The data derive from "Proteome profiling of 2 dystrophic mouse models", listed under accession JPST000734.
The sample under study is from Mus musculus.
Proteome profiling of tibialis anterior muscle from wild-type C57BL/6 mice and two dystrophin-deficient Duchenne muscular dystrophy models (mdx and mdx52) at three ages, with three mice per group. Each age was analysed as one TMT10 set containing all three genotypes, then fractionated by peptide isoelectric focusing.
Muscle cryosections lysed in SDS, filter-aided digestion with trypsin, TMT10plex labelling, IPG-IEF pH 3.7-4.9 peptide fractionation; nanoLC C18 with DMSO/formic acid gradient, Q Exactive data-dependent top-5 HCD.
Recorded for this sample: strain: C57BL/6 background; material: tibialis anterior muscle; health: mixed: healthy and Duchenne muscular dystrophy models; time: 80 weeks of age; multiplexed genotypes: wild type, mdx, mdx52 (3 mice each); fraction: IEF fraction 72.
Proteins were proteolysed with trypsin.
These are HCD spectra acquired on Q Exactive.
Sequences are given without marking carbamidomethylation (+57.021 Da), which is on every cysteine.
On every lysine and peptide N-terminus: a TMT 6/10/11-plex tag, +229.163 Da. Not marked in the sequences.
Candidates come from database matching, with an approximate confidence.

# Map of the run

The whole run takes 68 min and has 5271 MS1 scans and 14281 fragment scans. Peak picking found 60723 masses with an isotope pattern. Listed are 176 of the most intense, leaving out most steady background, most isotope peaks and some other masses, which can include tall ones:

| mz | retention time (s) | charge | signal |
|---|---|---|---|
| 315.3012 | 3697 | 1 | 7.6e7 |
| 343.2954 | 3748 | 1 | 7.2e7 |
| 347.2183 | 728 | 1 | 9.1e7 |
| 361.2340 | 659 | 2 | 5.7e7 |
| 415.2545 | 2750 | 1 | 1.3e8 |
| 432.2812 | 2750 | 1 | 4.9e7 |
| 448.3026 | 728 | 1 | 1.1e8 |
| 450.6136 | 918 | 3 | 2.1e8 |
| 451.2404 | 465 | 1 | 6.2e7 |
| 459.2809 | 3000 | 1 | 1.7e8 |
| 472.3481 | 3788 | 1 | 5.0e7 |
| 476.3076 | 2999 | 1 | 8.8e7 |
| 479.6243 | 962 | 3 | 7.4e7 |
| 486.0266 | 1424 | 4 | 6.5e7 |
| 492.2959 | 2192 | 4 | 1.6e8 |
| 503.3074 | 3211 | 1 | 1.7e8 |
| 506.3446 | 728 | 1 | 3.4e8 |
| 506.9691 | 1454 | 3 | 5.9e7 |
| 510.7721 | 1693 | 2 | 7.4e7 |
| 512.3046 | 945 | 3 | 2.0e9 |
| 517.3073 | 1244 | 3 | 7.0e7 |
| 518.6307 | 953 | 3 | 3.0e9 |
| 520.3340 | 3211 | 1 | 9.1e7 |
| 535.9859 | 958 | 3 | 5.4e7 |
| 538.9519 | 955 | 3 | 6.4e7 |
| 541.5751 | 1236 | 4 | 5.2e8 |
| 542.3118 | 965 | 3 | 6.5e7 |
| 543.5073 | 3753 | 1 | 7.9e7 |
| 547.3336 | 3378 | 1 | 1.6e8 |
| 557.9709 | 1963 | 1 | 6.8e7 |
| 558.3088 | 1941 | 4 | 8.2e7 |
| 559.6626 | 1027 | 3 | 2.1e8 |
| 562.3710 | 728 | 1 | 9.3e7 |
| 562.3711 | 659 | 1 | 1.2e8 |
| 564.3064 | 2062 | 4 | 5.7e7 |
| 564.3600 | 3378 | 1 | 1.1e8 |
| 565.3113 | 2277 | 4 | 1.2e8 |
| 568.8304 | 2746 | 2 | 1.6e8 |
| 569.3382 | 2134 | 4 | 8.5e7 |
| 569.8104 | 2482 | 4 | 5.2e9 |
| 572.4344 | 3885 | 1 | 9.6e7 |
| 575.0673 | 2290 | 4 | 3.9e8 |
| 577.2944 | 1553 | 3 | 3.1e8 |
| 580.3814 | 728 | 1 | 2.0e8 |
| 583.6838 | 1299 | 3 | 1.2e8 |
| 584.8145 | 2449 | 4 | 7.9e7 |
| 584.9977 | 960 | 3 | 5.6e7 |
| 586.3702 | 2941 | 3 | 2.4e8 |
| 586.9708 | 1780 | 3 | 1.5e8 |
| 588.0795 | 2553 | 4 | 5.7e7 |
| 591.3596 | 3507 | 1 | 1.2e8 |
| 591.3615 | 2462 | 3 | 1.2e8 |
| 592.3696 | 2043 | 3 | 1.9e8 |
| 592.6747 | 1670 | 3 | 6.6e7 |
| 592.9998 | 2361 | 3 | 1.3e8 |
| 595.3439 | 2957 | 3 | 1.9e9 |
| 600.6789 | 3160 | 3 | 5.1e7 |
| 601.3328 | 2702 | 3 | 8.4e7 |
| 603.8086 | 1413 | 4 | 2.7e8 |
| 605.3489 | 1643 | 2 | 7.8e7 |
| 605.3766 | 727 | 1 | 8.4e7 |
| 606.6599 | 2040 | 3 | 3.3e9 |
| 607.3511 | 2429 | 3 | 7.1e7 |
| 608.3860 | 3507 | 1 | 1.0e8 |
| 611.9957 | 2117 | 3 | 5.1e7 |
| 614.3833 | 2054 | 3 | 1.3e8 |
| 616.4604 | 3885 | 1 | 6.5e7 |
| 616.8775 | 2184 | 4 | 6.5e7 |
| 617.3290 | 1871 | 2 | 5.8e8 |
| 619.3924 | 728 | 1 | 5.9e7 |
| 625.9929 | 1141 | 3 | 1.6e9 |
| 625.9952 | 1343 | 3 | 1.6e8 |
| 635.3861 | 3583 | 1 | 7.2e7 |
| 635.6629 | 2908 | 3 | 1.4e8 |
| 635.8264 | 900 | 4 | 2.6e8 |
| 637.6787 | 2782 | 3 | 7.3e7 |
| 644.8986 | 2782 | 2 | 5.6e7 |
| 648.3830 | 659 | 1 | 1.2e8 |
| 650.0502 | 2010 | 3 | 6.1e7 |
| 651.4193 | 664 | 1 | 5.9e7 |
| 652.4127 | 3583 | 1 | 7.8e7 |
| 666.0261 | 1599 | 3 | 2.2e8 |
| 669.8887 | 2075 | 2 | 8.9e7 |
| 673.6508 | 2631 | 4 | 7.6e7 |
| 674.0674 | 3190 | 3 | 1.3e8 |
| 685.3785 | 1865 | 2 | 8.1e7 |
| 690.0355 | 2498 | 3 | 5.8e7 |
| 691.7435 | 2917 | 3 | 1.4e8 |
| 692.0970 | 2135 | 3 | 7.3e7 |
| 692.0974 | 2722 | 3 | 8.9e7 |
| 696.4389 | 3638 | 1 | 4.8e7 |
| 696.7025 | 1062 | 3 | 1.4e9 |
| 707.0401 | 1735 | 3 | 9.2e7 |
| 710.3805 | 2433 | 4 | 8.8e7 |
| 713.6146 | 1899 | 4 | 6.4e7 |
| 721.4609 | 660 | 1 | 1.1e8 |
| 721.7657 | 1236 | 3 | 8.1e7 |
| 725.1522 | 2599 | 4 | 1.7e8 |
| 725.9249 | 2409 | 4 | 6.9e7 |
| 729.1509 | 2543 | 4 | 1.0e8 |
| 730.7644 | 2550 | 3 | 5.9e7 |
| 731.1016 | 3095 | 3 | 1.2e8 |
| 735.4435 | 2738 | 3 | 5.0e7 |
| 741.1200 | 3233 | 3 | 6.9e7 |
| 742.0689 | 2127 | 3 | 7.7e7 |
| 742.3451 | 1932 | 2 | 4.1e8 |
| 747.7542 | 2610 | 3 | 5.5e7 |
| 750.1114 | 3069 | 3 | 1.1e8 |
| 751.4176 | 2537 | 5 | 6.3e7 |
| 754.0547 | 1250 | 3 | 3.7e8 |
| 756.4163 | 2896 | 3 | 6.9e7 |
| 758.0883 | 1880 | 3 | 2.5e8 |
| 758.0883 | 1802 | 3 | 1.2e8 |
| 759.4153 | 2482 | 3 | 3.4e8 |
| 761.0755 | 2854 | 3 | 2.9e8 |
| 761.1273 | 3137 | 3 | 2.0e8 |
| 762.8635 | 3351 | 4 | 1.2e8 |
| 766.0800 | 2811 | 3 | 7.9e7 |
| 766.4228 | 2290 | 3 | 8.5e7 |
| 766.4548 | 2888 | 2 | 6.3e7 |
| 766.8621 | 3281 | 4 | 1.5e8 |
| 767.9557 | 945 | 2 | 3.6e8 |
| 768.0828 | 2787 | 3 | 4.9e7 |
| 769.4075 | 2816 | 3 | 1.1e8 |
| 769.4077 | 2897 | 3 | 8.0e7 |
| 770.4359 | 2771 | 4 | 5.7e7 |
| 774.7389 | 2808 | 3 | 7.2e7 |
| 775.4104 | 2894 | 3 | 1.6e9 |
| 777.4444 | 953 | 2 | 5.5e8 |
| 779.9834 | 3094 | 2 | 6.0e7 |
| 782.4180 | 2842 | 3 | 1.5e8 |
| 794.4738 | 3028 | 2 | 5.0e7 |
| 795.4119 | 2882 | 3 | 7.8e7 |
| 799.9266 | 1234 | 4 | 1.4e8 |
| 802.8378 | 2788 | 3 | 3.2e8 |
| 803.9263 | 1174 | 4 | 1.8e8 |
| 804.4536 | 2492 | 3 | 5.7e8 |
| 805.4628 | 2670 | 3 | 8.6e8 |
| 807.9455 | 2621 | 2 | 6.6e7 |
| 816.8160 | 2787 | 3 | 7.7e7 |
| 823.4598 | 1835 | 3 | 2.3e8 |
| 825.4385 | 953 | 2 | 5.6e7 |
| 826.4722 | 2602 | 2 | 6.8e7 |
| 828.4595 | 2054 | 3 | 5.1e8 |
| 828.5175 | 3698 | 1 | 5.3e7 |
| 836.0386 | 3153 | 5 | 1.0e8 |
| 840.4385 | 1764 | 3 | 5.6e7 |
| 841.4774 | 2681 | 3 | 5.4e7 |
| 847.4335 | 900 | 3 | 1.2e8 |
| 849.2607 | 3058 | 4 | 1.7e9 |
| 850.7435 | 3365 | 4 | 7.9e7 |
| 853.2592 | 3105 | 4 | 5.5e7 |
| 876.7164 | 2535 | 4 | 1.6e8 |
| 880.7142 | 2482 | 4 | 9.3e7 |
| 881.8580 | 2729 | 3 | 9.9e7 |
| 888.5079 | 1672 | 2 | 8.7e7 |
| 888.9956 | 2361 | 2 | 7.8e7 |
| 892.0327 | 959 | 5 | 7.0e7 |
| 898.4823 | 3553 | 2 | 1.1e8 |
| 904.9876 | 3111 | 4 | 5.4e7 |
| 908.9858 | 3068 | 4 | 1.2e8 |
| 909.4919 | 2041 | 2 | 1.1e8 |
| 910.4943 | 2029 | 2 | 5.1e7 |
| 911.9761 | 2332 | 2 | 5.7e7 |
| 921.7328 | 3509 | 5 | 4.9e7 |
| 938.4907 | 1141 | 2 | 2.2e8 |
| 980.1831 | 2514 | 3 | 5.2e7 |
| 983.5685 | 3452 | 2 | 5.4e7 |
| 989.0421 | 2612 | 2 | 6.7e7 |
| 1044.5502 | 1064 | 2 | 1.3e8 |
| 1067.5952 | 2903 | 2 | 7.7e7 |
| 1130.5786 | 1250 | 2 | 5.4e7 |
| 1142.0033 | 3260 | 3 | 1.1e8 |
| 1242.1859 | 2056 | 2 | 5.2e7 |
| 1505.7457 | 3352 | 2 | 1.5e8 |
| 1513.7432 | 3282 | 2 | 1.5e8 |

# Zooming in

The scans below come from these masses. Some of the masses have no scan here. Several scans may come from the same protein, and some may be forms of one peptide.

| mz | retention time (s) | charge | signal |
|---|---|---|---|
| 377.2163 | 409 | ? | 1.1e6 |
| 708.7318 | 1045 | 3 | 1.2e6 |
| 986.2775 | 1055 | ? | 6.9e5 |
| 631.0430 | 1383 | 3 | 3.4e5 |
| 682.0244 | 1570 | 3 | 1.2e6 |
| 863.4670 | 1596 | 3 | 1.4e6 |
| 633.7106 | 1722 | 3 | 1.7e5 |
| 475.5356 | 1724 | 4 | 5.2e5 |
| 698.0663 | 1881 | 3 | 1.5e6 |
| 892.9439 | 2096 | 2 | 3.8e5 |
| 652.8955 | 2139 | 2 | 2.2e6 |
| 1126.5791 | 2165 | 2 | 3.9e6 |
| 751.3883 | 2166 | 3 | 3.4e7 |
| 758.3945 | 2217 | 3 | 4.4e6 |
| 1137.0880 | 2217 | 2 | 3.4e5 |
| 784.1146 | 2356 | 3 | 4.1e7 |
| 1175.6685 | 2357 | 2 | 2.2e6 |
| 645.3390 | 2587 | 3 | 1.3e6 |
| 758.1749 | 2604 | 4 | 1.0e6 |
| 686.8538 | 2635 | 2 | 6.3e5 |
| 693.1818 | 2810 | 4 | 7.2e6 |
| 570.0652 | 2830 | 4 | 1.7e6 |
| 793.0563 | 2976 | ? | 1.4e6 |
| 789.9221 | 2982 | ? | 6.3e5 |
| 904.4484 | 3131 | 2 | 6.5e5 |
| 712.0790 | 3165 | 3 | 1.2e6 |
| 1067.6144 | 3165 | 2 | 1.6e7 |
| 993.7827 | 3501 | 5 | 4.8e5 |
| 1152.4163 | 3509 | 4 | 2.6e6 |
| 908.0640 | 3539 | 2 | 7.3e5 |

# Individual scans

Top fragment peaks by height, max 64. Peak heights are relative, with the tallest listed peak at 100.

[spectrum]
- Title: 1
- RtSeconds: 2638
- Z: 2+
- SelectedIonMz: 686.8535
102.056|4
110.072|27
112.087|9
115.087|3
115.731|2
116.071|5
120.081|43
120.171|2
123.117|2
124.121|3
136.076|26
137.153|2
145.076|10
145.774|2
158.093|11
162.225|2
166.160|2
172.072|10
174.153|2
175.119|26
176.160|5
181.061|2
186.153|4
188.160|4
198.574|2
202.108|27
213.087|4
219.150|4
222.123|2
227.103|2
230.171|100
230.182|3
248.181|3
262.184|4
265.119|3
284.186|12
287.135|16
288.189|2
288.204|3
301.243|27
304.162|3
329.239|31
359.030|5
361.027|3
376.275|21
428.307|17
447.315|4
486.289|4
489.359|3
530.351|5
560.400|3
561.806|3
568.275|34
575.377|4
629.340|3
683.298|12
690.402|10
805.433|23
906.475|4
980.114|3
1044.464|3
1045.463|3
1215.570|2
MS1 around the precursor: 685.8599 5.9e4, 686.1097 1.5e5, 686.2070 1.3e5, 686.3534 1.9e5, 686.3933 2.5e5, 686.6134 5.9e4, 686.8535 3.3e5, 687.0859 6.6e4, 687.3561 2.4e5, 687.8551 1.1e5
Assigned peaks: none
Call: none found

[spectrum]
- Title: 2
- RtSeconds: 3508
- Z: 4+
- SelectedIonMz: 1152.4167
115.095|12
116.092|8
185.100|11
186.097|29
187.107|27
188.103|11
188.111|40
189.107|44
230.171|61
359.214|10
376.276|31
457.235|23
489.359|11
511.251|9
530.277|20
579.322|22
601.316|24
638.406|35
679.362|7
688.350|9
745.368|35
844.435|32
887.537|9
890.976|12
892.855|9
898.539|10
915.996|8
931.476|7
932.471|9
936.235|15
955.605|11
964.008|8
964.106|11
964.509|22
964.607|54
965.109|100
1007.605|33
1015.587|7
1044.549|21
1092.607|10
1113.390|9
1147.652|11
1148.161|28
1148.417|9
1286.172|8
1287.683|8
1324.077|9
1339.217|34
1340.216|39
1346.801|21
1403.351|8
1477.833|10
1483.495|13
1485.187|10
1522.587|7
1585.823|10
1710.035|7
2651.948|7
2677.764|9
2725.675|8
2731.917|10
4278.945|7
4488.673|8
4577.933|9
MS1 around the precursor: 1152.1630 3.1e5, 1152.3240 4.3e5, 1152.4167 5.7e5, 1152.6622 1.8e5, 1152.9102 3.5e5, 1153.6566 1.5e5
Assigned peaks: 376.28 y(1) | 638.41 y(3) | 964.61 y(12)^2 | 1346.80 y(19)^2 | 1403.35 y(20)^2 | 359.21 b(1) | 530.28 b(3) | 601.32 b(4) | 688.35 b(5) | 745.37 b(6) | 844.44 b(7) | 931.48 b(8) | 1044.55 b(9) | 1585.82 b(14) | 1339.22 b(24)^2 | 955.61 y(12)-H2O^2 | 1147.65 precursor-NH3^4 | 230.17 tag ion | 965.11 y(12)^2 13C
Call: EGNASGVSLLEALDTILPPTRPTDKPLRLPLQDVYK as its M+2 isotope (confidence 0.90)
Protein: Elongation factor 1-alpha 2 (Eef1a2, P62631)

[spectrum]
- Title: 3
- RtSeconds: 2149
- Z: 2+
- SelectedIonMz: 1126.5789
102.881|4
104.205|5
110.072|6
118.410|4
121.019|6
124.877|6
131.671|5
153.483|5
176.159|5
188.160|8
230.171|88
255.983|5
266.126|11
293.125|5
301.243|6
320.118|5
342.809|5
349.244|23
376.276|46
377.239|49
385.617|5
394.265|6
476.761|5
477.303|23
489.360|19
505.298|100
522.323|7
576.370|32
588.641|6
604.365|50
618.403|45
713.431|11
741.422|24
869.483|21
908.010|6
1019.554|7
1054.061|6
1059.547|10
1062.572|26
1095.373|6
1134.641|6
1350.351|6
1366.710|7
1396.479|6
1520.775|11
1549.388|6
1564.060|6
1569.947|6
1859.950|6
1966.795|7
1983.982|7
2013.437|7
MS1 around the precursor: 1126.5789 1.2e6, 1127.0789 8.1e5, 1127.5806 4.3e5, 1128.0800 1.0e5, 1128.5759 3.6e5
Assigned peaks: 376.28 y(1) | 489.36 y(2) | 618.40 y(3) | 377.24 b(1) | 505.30 b(2) | 604.37 b(3) | 741.42 b(4) | 869.48 b(5) | 1059.55 y(7)-CH4SO | 349.24 a(1) | 477.30 a(2) | 576.37 a(3) | 713.43 a(4) | 266.13 internal-HQ | 110.07 immonium H | 230.17 tag ion
Call: FQVHQM(+15.99)LNEM(+15.99)DELK (confidence 0.99)
Protein: AMP deaminase 1 (Ampd1, Q3V1D3)

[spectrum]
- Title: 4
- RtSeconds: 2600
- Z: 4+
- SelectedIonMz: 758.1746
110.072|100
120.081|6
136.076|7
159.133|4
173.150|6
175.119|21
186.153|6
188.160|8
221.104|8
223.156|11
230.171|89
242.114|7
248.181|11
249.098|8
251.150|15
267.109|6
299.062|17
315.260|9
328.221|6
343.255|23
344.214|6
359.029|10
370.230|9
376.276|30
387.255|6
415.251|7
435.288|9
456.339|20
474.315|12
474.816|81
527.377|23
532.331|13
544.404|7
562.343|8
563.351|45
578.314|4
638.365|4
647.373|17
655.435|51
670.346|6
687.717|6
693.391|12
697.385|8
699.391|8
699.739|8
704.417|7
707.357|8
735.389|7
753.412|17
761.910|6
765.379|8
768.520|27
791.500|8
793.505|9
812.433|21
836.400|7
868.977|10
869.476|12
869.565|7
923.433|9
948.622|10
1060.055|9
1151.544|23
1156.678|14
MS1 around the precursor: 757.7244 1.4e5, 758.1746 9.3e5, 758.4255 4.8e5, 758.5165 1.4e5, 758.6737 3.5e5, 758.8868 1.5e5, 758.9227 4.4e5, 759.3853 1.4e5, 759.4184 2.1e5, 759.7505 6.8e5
Assigned peaks: 376.28 y(1) | 948.62 y(4) | 474.82 y(4)^2 | 532.33 y(5)^2 | 697.39 y(8)^2 | 761.91 y(9)^2 | 812.43 y(10)^2 | 868.98 y(11)^2 | 343.26 b(1) | 456.34 b(2) | 527.38 b(3) | 655.44 b(4) | 768.52 b(5) | 869.57 b(6) | 1156.68 b(9) | 647.37 b(10)^2 | 638.37 b(10)-H2O^2 | 315.26 a(1) | 223.16 internal-HL-CO | 249.10 internal-EH-H2O | 251.15 internal-HL | 267.11 internal-EH | 110.07 immonium H | 230.17 tag ion | 869.48 y(11)^2 13C
Call: ILAQITGTEHLTESENDNTKK (confidence 0.99)
Protein: PDZ and LIM domain protein 5 (Pdlim5, Q8CI51)

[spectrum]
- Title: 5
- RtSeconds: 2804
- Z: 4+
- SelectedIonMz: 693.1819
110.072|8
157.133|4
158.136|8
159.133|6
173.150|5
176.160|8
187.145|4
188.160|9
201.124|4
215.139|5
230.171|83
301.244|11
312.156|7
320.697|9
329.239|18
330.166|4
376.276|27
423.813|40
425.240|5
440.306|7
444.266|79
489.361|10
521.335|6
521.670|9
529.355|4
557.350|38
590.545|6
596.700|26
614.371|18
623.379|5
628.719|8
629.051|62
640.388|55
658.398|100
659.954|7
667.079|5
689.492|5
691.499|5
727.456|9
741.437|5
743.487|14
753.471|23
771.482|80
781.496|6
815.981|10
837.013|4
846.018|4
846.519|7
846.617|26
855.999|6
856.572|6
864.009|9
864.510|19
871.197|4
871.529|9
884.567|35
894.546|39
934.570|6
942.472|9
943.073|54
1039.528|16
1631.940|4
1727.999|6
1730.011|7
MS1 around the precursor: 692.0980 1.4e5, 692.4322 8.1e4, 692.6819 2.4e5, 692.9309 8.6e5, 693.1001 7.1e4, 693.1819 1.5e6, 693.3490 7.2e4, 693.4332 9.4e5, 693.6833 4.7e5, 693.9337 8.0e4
Assigned peaks: 376.28 y(1) | 489.36 y(2) | 846.62 y(3) | 423.81 y(3)^2 | 659.95 y(5)^2 | 440.31 y(5)^3 | 781.50 y(7)^2 | 521.34 y(7)^3 | 846.02 y(8)^2 | 894.55 y(9)^2 | 596.70 y(9)^3 | 943.07 y(10)^2 | 629.05 y(10)^3 | 329.24 b(1) | 444.27 b(2) | 557.35 b(3) | 658.40 b(4) | 771.48 b(5) | 884.57 b(6) | 837.01 y(8)-H2O^2 | 640.39 b(4)-H2O | 753.47 b(5)-H2O | 301.24 a(1) | 529.36 a(3) | 743.49 a(5) | 856.57 a(6) | 187.15 internal-IT-CO | 215.14 internal-IT | 312.16 internal-DIT-H2O | 330.17 internal-DIT | 942.47 internal-PENEKD | 230.17 tag ion | 521.67 y(7)^3 13C | 846.52 y(8)^2 13C
Call: VDITLLPPENEKDKLK as its M+1 isotope (confidence 0.99)
Protein: Microtubule-associated protein (Map4, A0A0G2JFH2)

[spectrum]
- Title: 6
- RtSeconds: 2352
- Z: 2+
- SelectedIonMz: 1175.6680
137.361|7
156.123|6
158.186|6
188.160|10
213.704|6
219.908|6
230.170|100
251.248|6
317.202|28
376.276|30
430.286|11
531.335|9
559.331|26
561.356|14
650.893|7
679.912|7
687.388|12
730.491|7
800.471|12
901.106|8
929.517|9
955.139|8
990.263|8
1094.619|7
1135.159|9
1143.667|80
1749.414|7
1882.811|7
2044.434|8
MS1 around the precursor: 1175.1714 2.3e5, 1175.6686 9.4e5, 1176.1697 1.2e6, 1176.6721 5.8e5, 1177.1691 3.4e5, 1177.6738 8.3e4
Assigned peaks: 376.28 y(1) | 561.36 y(3) | 317.20 b(1) | 430.29 b(2) | 559.33 b(3) | 687.39 b(4) | 800.47 b(5) | 929.52 b(6) | 531.34 a(3) | 1143.67 precursor-CH4SO^2 | 230.17 tag ion
Call: SIEQLEKEM(+15.99)LNGQK (confidence 0.99)
Protein: Glycerol-3-phosphate dehydrogenase [NAD(+)], cytoplasmic (Gpd1, P13707)

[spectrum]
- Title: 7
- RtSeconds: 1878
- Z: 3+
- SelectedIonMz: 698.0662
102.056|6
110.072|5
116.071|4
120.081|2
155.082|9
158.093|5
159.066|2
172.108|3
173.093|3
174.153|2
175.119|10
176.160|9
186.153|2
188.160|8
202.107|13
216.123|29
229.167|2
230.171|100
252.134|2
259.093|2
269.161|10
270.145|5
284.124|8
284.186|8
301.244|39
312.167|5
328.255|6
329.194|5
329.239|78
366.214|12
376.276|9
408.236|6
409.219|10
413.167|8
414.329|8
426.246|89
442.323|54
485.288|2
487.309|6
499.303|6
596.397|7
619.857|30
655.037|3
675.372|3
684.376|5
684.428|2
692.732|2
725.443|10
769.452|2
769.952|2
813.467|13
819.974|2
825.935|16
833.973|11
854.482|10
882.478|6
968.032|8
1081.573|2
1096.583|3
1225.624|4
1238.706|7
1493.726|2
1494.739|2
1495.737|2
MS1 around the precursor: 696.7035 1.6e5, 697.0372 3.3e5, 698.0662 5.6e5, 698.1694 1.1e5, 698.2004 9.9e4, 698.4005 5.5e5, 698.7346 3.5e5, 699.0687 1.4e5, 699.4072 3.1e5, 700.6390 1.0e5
Assigned peaks: 175.12 y(1) | 329.19 y(3) | 426.25 y(4) | 1238.71 y(10) | 619.86 y(10)^2 | 684.38 y(11)^2 | 825.94 y(14)^2 | 882.48 y(15)^2 | 329.24 b(1) | 442.32 b(2) | 596.40 b(4) | 725.44 b(5) | 854.48 b(6) | 769.45 b(11)^2 | 833.97 b(12)^2 | 158.09 y(1)-NH3 | 312.17 y(3)-NH3 | 408.24 y(4)-H2O | 409.22 y(4)-NH3 | 675.37 y(11)-H2O^2 | 301.24 a(1) | 414.33 a(2) | 155.08 internal-PG | 173.09 internal-TA | 252.13 internal-PPG | 259.09 internal-EE | 284.12 internal-PGE | 413.17 internal-PGEE | 487.31 internal-KE | 684.43 internal-PGTAK | 813.47 internal-PGTAKE | 102.06 immonium E | 230.17 tag ion | 769.95 b(11)^2 13C
Call: VLPGEEPGTAKEPPGR (confidence 0.99)
Protein: Unconventional myosin-XVIIIa (Myo18a, A0A4Y5WWJ7)

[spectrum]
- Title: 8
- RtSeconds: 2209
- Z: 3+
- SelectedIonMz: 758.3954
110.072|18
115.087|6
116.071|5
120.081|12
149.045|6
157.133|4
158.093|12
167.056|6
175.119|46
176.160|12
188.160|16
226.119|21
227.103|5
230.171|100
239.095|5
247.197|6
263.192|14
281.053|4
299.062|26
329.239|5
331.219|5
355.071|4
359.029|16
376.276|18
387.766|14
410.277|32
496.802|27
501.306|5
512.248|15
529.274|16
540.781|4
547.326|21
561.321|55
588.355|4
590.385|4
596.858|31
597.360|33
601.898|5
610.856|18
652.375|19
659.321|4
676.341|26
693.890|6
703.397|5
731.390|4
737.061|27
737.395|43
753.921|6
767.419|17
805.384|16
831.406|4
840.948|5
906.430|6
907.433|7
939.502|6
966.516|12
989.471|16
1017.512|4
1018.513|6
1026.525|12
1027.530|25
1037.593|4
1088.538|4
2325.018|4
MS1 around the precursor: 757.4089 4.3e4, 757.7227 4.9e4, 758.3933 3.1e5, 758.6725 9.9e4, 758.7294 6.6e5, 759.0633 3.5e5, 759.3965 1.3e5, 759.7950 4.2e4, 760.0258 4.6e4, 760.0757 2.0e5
Assigned peaks: 175.12 y(1) | 529.27 y(4) | 676.34 y(5) | 805.38 y(6) | 906.43 y(7) | 331.22 b(1) | 496.80 b(4)^2 | 561.32 b(5)^2 | 610.86 b(6)^2 | 158.09 y(1)-NH3 | 512.25 y(4)-NH3 | 659.32 y(5)-NH3 | 989.47 y(8)-CH4SO | 1088.54 y(9)-CH4SO | 737.06 precursor-CH4SO^3 | 120.08 immonium F | 230.17 tag ion | 737.40 precursor-CH4SO^3 13C | 907.43 y(7) 13C
Call: TNKW(+3.99)EVM(+15.99)TEFPQER (confidence 0.90)
Protein: Kelch-like protein 41 (Klhl41, A2AUC9)

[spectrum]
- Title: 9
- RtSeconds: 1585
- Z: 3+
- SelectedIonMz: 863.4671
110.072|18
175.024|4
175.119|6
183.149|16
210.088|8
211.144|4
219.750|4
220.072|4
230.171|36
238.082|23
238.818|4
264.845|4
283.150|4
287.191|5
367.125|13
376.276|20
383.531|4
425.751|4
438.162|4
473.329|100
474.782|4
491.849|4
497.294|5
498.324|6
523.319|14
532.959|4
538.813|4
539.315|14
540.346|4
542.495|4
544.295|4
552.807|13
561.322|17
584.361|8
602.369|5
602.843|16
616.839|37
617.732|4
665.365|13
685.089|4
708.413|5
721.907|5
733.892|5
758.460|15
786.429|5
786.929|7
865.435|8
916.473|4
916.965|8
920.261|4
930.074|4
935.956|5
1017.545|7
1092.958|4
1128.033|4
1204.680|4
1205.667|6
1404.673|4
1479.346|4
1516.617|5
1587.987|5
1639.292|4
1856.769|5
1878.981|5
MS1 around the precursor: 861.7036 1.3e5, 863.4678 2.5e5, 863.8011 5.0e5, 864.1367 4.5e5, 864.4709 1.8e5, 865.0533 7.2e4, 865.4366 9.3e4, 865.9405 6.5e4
Assigned peaks: 376.28 y(1) | 473.33 y(2) | 602.37 y(3) | 758.46 y(5) | 1017.55 y(8) | 287.19 b(1) | 540.35 b(3) | 552.81 b(8)^2 | 616.84 b(9)^2 | 665.37 b(10)^2 | 721.91 b(11)^2 | 786.43 b(12)^2 | 584.36 y(3)-H2O | 733.89 y(12)-H2O^2 | 523.32 b(3)-NH3 | 544.30 b(8)-NH3^2 | 183.15 internal-PI-CO | 211.14 internal-PI | 230.17 tag ion | 786.93 b(12)^2 13C
Call: GPRPPNQQQPIEGSDGVEPK (confidence 0.99)
Protein: Y-box-binding protein 2 (Ybx2, Q9Z2C8)

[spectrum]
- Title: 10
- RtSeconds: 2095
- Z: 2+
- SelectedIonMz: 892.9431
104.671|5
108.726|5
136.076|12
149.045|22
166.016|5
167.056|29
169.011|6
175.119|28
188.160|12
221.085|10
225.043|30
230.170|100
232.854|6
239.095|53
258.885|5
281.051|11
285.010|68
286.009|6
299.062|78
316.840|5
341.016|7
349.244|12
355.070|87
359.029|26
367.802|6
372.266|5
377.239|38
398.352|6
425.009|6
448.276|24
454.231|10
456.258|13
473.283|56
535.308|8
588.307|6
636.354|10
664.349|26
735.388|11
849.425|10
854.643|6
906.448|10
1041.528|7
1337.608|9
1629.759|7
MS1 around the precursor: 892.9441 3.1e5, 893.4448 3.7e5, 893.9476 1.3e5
Assigned peaks: 175.12 y(1) | 473.28 y(4) | 588.31 y(5) | 1337.61 y(12) | 377.24 b(1) | 448.28 b(2) | 535.31 b(3) | 664.35 b(4) | 735.39 b(5) | 849.43 b(6) | 906.45 b(7) | 456.26 y(4)-NH3 | 349.24 a(1) | 636.35 a(4) | 136.08 immonium Y | 230.17 tag ion
Call: FASEANGYQDNIAR (confidence 0.99)
Protein: Desmin (Des, P31001)

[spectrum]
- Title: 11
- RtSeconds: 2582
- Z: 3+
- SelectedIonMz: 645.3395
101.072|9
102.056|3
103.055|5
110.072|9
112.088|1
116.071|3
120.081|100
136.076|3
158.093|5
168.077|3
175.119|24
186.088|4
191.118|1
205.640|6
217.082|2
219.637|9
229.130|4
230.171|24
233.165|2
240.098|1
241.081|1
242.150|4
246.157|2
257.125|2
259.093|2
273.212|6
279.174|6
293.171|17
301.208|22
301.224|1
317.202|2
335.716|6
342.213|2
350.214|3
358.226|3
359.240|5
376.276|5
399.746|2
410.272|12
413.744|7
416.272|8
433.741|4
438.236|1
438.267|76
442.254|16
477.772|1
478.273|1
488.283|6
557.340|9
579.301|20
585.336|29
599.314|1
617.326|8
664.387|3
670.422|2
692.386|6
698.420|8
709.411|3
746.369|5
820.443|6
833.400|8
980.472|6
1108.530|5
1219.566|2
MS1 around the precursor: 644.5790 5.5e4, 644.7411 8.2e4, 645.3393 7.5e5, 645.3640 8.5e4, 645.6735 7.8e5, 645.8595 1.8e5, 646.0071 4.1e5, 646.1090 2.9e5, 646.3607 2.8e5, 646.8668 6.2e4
Assigned peaks: 175.12 y(1) | 246.16 y(2) | 359.24 y(3) | 488.28 y(4) | 617.33 y(5) | 746.37 y(6) | 833.40 y(7) | 980.47 y(8) | 1108.53 y(10) | 301.21 b(1) | 438.27 b(2) | 219.64 b(2)^2 | 585.34 b(3) | 293.17 b(3)^2 | 698.42 b(4) | 413.74 b(5)^2 | 442.25 b(6)^2 | 477.77 b(7)^2 | 158.09 y(1)-NH3 | 229.13 y(2)-NH3 | 342.21 y(3)-NH3 | 599.31 y(5)-H2O | 1219.57 y(11)-NH3 | 433.74 b(6)-NH3^2 | 273.21 a(1) | 410.27 a(2) | 557.34 a(3) | 670.42 a(4) | 186.09 internal-QG | 217.08 internal-SE | 241.08 internal-EE-H2O | 242.15 internal-LQ | 257.13 internal-QGA | 259.09 internal-EE | 101.07 immonium Q | 102.06 immonium E | 110.07 immonium H | 112.09 immonium R-NH3 | 120.08 immonium F | 230.17 tag ion | 478.27 b(7)^2 13C
Call: AHFLQGAFSEEELAR (confidence 0.99)
Protein: Stabilin-1 (Stab1, Q8R4Y4)

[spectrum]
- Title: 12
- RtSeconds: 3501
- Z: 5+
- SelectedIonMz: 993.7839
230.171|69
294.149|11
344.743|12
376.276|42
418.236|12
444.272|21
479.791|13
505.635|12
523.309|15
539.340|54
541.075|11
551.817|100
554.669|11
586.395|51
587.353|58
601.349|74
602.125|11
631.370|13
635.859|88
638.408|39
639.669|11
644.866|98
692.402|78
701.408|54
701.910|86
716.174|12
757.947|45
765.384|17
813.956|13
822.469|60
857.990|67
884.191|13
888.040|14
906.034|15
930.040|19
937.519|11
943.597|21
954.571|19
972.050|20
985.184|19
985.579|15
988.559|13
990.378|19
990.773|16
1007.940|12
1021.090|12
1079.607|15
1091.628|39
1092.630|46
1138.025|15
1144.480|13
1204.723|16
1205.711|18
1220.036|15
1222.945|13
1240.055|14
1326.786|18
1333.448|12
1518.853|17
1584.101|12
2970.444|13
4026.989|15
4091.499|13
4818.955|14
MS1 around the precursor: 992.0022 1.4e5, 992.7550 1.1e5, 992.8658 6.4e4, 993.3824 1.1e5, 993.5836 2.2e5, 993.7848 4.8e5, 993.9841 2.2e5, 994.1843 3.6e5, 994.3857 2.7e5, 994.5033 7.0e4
Assigned peaks: 376.28 y(1) | 539.34 y(2) | 638.41 y(3) | 1091.63 y(7) | 1204.72 y(8) | 444.27 b(4)^2 | 479.79 b(5)^2 | 523.31 b(6)^2 | 551.82 b(7)^2 | 601.35 b(8)^2 | 644.87 b(9)^2 | 701.41 b(10)^2 | 757.95 b(11)^2 | 822.47 b(12)^2 | 857.99 b(13)^2 | 972.05 b(15)^2 | 635.86 b(9)-H2O^2 | 692.40 b(10)-H2O^2 | 813.96 b(12)-NH3^2 | 230.17 tag ion | 701.91 b(10)^2 13C | 1092.63 y(7) 13C
Call: KEGNASGVSLLEALDTILPPTRPTDKPLRLPLQDVYK as its M+3 isotope (confidence 0.80) or KEGNASGVSLLEALDTILPPTRPTDKPLRLPLQ(+0.98)DVYK as its M+2 isotope (confidence 0.10)
The extra dalton could be deamidation or an isotope peak.
Protein: Elongation factor 1-alpha 2 (Eef1a2, P62631)

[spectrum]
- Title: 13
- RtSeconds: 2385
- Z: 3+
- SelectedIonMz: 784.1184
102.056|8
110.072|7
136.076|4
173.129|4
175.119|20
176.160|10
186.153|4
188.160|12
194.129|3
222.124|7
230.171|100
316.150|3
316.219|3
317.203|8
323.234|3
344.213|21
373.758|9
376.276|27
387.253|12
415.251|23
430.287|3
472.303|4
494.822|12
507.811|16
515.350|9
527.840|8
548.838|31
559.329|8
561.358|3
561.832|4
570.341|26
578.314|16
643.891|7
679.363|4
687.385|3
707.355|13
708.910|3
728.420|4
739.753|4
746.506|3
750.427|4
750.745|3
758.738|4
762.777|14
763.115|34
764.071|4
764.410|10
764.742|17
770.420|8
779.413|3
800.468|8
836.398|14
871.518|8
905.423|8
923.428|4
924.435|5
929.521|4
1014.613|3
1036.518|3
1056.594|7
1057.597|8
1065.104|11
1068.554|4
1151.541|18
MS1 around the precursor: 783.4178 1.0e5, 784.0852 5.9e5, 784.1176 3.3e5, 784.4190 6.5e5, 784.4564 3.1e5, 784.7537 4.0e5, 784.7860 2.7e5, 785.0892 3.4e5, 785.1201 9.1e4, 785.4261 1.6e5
Same neutral mass as scan 6, in a different charge state. The peaks in common include scan 6's b(1), b(2), b(3), b(4), b(5), b(6), y(1) and y(3).
Assigned peaks: 376.28 y(1) | 561.36 y(3) | 317.20 b(1) | 430.29 b(2) | 559.33 b(3) | 687.39 b(4) | 800.47 b(5) | 929.52 b(6) | 643.89 b(7)^2 | 871.52 y(6)-CH4SO | 762.78 precursor-CH4SO^3 | 102.06 immonium E | 230.17 tag ion | 763.12 precursor-CH4SO^3 13C
Call: SIEQLEKEM(+15.99)LNGQK (confidence 0.90)
Protein: Glycerol-3-phosphate dehydrogenase [NAD(+)], cytoplasmic (Gpd1, P13707)

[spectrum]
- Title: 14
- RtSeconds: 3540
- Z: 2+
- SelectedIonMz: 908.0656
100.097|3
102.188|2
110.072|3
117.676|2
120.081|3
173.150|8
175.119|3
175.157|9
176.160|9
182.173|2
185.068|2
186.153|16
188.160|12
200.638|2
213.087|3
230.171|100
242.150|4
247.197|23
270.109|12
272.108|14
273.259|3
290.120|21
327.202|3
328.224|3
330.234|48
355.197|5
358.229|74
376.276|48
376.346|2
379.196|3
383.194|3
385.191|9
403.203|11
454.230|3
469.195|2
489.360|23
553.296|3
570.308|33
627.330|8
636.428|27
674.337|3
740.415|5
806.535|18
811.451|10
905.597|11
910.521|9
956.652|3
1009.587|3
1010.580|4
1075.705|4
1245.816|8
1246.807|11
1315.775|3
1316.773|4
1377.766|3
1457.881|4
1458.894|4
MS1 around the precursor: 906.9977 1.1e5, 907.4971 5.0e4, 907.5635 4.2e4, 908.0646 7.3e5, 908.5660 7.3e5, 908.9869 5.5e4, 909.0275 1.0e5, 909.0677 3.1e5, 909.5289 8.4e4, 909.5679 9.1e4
Assigned peaks: 376.28 y(1) | 489.36 y(2) | 636.43 y(3) | 806.54 y(5) | 905.60 y(6) | 1075.71 y(8) | 1245.82 y(10) | 1457.88 y(12) | 358.23 b(1) | 570.31 b(3) | 627.33 b(4) | 740.42 b(5) | 811.45 b(6) | 910.52 b(7) | 1009.59 b(8) | 330.23 a(1) | 213.09 internal-PD | 242.15 internal-GIA | 270.11 internal-PDG | 327.20 internal-AVVG | 383.19 internal-PDGI | 454.23 internal-PDGIA | 553.30 internal-PDGIAV | 120.08 immonium F | 230.17 tag ion | 1458.89 y(12) 13C
Call: QPDGIAVVGIFLK (confidence 0.99)
Protein: Carbonic anhydrase 3 (Ca3, P16015)

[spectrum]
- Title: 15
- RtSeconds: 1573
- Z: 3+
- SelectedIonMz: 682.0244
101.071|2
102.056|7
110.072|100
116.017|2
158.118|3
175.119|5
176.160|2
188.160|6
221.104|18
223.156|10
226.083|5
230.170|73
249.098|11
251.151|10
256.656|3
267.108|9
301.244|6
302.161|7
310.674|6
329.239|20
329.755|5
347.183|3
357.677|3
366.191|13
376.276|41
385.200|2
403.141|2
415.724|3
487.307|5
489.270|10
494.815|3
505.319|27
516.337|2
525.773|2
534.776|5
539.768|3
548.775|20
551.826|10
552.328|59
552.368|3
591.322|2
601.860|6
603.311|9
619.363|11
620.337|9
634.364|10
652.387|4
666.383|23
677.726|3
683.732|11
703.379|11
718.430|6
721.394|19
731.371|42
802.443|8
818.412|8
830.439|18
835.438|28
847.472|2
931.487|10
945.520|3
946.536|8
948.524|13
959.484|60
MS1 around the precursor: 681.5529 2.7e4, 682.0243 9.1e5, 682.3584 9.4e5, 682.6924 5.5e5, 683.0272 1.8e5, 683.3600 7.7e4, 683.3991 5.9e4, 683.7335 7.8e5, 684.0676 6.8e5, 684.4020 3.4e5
Assigned peaks: 376.28 y(1) | 505.32 y(2) | 634.36 y(3) | 721.39 y(4) | 835.44 y(5) | 948.52 y(6) | 329.24 b(1) | 489.27 b(2) | 603.31 b(3) | 731.37 b(4) | 830.44 b(5) | 959.48 b(6) | 548.78 b(7)^2 | 487.31 y(2)-H2O | 703.38 y(4)-H2O | 818.41 y(5)-NH3 | 931.49 y(6)-NH3 | 534.78 y(7)-NH3^2 | 539.77 b(7)-H2O^2 | 301.24 a(1) | 802.44 a(5) | 223.16 internal-HL-CO | 249.10 internal-EH-H2O | 251.15 internal-HL | 267.11 internal-EH | 403.14 internal-CNQ | 101.07 immonium Q | 102.06 immonium E | 110.07 immonium H | 230.17 tag ion
Call: VCNQVEHLNSEEK (confidence 0.99)
Protein: Interferon-induced protein with tetratricopeptide repeats 3 (Ifit3, Q64345)

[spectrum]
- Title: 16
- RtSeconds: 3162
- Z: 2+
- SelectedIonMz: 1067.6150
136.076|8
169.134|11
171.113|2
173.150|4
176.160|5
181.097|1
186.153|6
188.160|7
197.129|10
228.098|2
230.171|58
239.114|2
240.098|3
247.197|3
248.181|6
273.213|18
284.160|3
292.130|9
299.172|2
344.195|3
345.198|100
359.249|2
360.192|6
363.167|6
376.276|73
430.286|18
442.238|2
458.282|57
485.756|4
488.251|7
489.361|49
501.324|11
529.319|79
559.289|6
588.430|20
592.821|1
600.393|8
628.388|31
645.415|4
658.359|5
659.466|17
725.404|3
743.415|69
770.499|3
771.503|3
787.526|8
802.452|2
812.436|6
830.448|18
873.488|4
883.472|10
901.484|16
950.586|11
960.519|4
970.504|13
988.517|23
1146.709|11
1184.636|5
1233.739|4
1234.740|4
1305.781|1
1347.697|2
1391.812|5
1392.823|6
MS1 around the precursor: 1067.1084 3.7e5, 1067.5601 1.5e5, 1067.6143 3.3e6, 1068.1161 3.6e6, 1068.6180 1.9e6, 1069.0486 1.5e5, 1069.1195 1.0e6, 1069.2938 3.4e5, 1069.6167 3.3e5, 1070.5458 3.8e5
Assigned peaks: 376.28 y(1) | 489.36 y(2) | 588.43 y(3) | 659.47 y(4) | 787.53 y(5) | 950.59 y(6) | 1146.71 y(8) | 1233.74 y(9) | 1391.81 y(11) | 345.20 b(1) | 458.28 b(2) | 529.32 b(3) | 628.39 b(4) | 743.42 b(5) | 830.45 b(6) | 901.48 b(7) | 988.52 b(8) | 1184.64 b(10) | 1347.70 b(11) | 359.25 y(1)-NH3 | 770.50 y(5)-NH3 | 725.40 b(5)-H2O | 812.44 b(6)-H2O | 883.47 b(7)-H2O | 970.50 b(8)-H2O | 430.29 a(2) | 501.32 a(3) | 600.39 a(4) | 802.45 a(6) | 873.49 a(7) | 960.52 a(8) | 169.13 internal-PV-CO | 171.11 internal-AV | 197.13 internal-PV | 284.16 internal-SPV | 292.13 internal-YQ | 299.17 internal-QAV | 360.19 internal-PVY | 363.17 internal-YQA | 488.25 internal-PVYQ | 559.29 internal-PVYQA | 658.36 internal-PVYQAV | 136.08 immonium Y | 230.17 tag ion | 771.50 y(5)-NH3 13C | 1234.74 y(9) 13C | 1392.82 y(11) 13C
Call: DLAVDSASPVYQAVIK (confidence 0.99)
Protein: Isoform 2 of LIM domain-binding protein 3 (Ldb3, Q9JKS4-2) (or a close relative)

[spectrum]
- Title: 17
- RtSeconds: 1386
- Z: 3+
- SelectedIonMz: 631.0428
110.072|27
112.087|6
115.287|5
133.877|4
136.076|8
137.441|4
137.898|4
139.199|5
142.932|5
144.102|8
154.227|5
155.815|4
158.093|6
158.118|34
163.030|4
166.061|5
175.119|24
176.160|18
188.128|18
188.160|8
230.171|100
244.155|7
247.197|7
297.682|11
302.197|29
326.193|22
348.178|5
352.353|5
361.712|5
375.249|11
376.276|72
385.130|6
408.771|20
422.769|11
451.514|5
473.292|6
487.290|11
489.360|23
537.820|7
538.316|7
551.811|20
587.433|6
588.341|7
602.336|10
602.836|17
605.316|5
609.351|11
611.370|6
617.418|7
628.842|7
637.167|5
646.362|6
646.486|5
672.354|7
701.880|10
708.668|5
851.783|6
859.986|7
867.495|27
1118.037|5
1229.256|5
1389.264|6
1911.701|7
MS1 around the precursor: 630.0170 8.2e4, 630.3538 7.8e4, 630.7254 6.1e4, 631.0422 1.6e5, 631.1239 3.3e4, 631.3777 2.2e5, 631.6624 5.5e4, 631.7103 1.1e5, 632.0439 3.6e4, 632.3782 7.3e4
Assigned peaks: 376.28 y(1) | 489.36 y(2) | 617.42 y(3) | 587.43 b(1) | 422.77 b(3)^2 | 487.29 b(4)^2 | 551.81 b(5)^2 | 602.34 b(6)^2 | 701.88 b(8)^2 | 628.84 b(7)-H2O^2 | 230.17 tag ion
Call: KQEEETAQLK (confidence 0.98)
Protein: Isoform 3 of Rab GTPase-activating protein 1-like (Rabgap1l, A6H6A9-3) (or a close relative)

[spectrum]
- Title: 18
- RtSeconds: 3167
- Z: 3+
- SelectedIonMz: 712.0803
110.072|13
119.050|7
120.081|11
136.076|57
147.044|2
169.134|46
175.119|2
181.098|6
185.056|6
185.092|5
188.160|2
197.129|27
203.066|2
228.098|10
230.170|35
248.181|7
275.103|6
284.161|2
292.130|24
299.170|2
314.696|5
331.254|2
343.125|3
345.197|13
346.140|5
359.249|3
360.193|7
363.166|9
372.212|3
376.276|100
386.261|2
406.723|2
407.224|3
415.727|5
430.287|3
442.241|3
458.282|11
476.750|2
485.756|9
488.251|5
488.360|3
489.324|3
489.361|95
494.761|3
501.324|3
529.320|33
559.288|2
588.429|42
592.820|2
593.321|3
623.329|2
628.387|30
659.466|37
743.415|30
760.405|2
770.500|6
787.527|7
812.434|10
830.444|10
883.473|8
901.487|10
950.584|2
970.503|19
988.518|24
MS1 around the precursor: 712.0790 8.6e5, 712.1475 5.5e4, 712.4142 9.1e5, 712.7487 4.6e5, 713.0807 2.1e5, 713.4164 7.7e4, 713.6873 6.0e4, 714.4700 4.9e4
The same neutral mass as scan 16, in a different charge state and at about the same time. The peaks in common include that scan's b(7), b(8), y(1), y(2), y(3), y(4), y(5) and y(6).
Assigned peaks: 376.28 y(1) | 489.36 y(2) | 588.43 y(3) | 659.47 y(4) | 787.53 y(5) | 950.58 y(6) | 345.20 b(1) | 458.28 b(2) | 529.32 b(3) | 628.39 b(4) | 743.42 b(5) | 830.44 b(6) | 901.49 b(7) | 988.52 b(8) | 359.25 y(1)-NH3 | 770.50 y(5)-NH3 | 812.43 b(6)-H2O | 883.47 b(7)-H2O | 970.50 b(8)-H2O | 430.29 a(2) | 501.32 a(3) | 169.13 internal-PV-CO | 185.06 internal-DS-H2O | 185.09 internal-SP | 197.13 internal-PV | 203.07 internal-DS | 284.16 internal-SPV | 292.13 internal-YQ | 299.17 internal-QAV | 360.19 internal-PVY | 363.17 internal-YQA | 488.25 internal-PVYQ | 559.29 internal-PVYQA | 136.08 immonium Y | 230.17 tag ion
Call: DLAVDSASPVYQAVIK (confidence 0.99)
Protein: Isoform 2 of LIM domain-binding protein 3 (Ldb3, Q9JKS4-2) (or a close relative)

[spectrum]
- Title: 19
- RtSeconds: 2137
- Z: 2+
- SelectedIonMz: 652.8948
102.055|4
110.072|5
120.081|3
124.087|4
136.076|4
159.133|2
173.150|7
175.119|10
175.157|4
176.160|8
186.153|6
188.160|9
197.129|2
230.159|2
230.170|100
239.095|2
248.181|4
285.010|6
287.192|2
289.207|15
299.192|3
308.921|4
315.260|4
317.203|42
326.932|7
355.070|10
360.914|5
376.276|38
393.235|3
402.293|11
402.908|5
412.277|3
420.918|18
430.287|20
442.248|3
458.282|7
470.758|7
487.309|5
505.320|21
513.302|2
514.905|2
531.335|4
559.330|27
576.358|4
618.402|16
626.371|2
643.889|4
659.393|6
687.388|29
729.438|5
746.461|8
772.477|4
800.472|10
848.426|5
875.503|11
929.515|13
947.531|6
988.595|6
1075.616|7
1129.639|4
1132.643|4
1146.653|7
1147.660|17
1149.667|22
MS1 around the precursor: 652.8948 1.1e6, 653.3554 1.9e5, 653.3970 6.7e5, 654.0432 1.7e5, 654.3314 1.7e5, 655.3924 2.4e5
Compared with scan 6, this peptide measures about 1045.55 Da lighter. The peaks in common include that scan's b(1), b(2), b(3), b(4), b(5), b(6) and y(1).
Assigned peaks: 376.28 y(1) | 505.32 y(2) | 618.40 y(3) | 746.46 y(4) | 875.50 y(5) | 988.60 y(6) | 317.20 b(1) | 430.29 b(2) | 559.33 b(3) | 687.39 b(4) | 800.47 b(5) | 929.52 b(6) | 487.31 y(2)-H2O | 729.44 y(4)-NH3 | 412.28 b(2)-H2O | 289.21 a(1) | 402.29 a(2) | 531.34 a(3) | 659.39 a(4) | 772.48 a(5) | 643.89 precursor-H2O^2 | 102.06 immonium E | 230.17 tag ion
Call: SIEQLEK (confidence 0.99)
Protein: Glycerol-3-phosphate dehydrogenase [NAD(+)], cytoplasmic (Gpd1, P13707)

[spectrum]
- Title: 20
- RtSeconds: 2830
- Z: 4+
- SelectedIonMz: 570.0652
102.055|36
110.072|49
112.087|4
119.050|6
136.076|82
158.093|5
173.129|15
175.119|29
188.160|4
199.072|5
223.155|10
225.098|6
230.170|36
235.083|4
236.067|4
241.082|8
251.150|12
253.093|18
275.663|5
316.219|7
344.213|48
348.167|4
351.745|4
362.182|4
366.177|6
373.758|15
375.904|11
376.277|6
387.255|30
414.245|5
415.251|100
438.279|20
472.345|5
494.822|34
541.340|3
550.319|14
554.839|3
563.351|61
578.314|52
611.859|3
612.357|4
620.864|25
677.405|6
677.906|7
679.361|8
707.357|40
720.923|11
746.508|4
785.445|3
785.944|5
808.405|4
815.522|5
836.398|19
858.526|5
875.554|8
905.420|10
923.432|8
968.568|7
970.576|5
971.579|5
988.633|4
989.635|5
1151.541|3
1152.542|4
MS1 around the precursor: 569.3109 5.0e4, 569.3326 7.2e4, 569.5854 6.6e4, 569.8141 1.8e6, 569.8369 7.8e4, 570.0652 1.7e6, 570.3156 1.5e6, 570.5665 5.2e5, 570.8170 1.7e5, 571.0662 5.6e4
Assigned peaks: none
Call: no reliable match

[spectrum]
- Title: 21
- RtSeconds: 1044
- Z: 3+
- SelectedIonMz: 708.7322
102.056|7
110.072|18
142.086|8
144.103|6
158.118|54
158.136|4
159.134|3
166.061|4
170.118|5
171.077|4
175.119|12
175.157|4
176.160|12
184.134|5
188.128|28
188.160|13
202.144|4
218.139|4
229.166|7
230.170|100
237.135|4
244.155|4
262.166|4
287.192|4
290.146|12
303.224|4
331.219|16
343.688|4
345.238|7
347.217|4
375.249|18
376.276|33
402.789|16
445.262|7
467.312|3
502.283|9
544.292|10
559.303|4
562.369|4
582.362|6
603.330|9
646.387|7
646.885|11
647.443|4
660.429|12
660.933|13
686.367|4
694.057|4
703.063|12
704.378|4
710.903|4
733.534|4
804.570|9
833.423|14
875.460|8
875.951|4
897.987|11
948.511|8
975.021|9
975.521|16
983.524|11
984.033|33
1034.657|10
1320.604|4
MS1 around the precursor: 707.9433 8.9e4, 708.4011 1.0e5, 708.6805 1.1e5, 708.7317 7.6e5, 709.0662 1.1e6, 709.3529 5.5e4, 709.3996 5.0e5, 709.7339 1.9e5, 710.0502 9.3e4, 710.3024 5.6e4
Assigned peaks: 376.28 y(1) | 733.53 y(2) | 804.57 y(3) | 402.79 y(3)^2 | 467.31 y(4)^2 | 1034.66 y(5) | 646.39 y(7)^2 | 710.90 y(8)^2 | 331.22 b(1) | 445.26 b(2) | 502.28 b(3) | 603.33 b(4) | 704.38 b(5) | 833.42 b(6) | 1320.60 b(10) | 686.37 b(5)-H2O | 303.22 a(1) | 703.06 precursor-NH3^3 | 102.06 immonium E | 230.17 tag ion | 646.89 y(7)^2 13C
Call: TNGTTEEQTEAKK (confidence 0.99)
Protein: Cell growth-regulating nucleolar protein (Lyar, Q08288)

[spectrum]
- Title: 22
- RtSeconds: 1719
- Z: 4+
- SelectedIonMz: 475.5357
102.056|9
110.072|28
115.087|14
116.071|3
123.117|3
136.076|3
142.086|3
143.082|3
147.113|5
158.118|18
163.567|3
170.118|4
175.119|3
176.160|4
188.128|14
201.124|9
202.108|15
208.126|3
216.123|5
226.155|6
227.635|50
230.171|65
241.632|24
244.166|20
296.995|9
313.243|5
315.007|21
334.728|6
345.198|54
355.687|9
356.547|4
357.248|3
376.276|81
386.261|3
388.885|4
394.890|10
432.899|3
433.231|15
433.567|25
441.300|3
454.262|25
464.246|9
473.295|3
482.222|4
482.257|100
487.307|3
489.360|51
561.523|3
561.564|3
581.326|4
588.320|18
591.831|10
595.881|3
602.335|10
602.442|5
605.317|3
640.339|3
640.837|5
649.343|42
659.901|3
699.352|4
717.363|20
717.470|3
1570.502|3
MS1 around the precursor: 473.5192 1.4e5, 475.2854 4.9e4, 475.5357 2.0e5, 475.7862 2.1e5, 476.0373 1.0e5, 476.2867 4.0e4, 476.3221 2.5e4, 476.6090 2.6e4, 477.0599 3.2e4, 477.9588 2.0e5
Assigned peaks: 376.28 y(1) | 489.36 y(2) | 602.44 y(3) | 717.47 y(4) | 659.90 y(7)^2 | 473.30 y(8)^3 | 345.20 b(1) | 482.26 b(2) | 241.63 b(2)^2 | 581.33 b(3) | 355.69 b(4)^2 | 356.55 b(5)^3 | 591.83 b(6)^2 | 394.89 b(6)^3 | 649.34 b(7)^2 | 433.23 b(7)^3 | 464.25 b(2)-H2O | 640.34 b(7)-H2O^2 | 640.84 b(7)-NH3^2 | 454.26 a(2) | 487.31 internal-EK | 588.32 internal-KDD | 602.34 internal-EKD | 717.36 internal-EKDD | 102.06 immonium E | 110.07 immonium H | 230.17 tag ion
Call: DHVEKDDIIK (confidence 0.99)
Protein: Kelch-like protein 41 (Klhl41, A2AUC9)

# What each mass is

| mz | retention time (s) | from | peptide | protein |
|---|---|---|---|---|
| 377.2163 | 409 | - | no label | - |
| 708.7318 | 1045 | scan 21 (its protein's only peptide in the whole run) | TNGTTEEQTEAKK | Lyar (rests on one peptide) |
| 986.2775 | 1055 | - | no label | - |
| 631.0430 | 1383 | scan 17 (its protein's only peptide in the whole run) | KQEEETAQLK | Rabgap1l (or a close relative) (rests on one peptide) |
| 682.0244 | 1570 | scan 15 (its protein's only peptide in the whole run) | VCNQVEHLNSEEK | Ifit3 (rests on one peptide) |
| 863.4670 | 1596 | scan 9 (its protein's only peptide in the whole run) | GPRPPNQQQPIEGSDGVEPK | Ybx2 (rests on one peptide) |
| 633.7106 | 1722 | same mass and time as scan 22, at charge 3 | DHVEKDDIIK | Klhl41 |
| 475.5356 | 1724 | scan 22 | DHVEKDDIIK | Klhl41 |
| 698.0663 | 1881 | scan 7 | VLPGEEPGTAKEPPGR | Myo18a |
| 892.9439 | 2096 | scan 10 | FASEANGYQDNIAR | Des |
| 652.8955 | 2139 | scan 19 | SIEQLEK | Gpd1 |
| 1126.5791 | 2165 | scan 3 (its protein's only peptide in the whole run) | FQVHQM(+15.99)LNEM(+15.99)DELK | Ampd1 (rests on one peptide) |
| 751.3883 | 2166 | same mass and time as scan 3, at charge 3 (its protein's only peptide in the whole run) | FQVHQM(+15.99)LNEM(+15.99)DELK | Ampd1 (rests on one peptide) |
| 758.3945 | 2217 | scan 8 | TNKW(+3.99)EVM(+15.99)TEFPQER | Klhl41 |
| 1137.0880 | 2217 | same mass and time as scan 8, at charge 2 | TNKW(+3.99)EVM(+15.99)TEFPQER | Klhl41 |
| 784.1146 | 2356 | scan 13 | SIEQLEKEM(+15.99)LNGQK | Gpd1 |
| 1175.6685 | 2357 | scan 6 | SIEQLEKEM(+15.99)LNGQK | Gpd1 |
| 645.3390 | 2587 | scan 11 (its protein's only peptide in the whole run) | AHFLQGAFSEEELAR | Stab1 (rests on one peptide) |
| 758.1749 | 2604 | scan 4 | ILAQITGTEHLTESENDNTKK | Pdlim5 |
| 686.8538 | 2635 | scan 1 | no label | - |
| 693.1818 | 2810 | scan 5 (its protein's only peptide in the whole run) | VDITLLPPENEKDKLK as its M+1 isotope | Map4 (rests on one peptide) |
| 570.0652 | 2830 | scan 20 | no label | - |
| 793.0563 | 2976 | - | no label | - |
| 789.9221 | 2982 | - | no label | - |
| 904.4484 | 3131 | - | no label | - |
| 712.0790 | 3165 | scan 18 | DLAVDSASPVYQAVIK | Ldb3 (or a close relative) |
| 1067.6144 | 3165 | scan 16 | DLAVDSASPVYQAVIK | Ldb3 (or a close relative) |
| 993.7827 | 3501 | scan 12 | KEGNASGVSLLEALDTILPPTRPTDKPLRLPLQDVYK as its M+3 isotope (uncertain) | Eef1a2 |
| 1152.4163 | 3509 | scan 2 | EGNASGVSLLEALDTILPPTRPTDKPLRLPLQDVYK as its M+2 isotope | Eef1a2 |
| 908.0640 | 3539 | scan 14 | QPDGIAVVGIFLK | Ca3 |

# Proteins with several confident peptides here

- Scans 2 and 12: 2 peptides of Elongation factor 1-alpha 2 (Eef1a2, P62631). These scans cover residues 219-255 of its 463 residues.
- Scans 6, 13 and 19: 2 peptides of Glycerol-3-phosphate dehydrogenase [NAD(+)], cytoplasmic (Gpd1, P13707). These scans cover residues 283-296 of its 349 residues.
- Scans 8 and 22: 2 peptides of Kelch-like protein 41 (Klhl41, A2AUC9). These scans cover residues 234-243 and 519-532 of its 606 residues.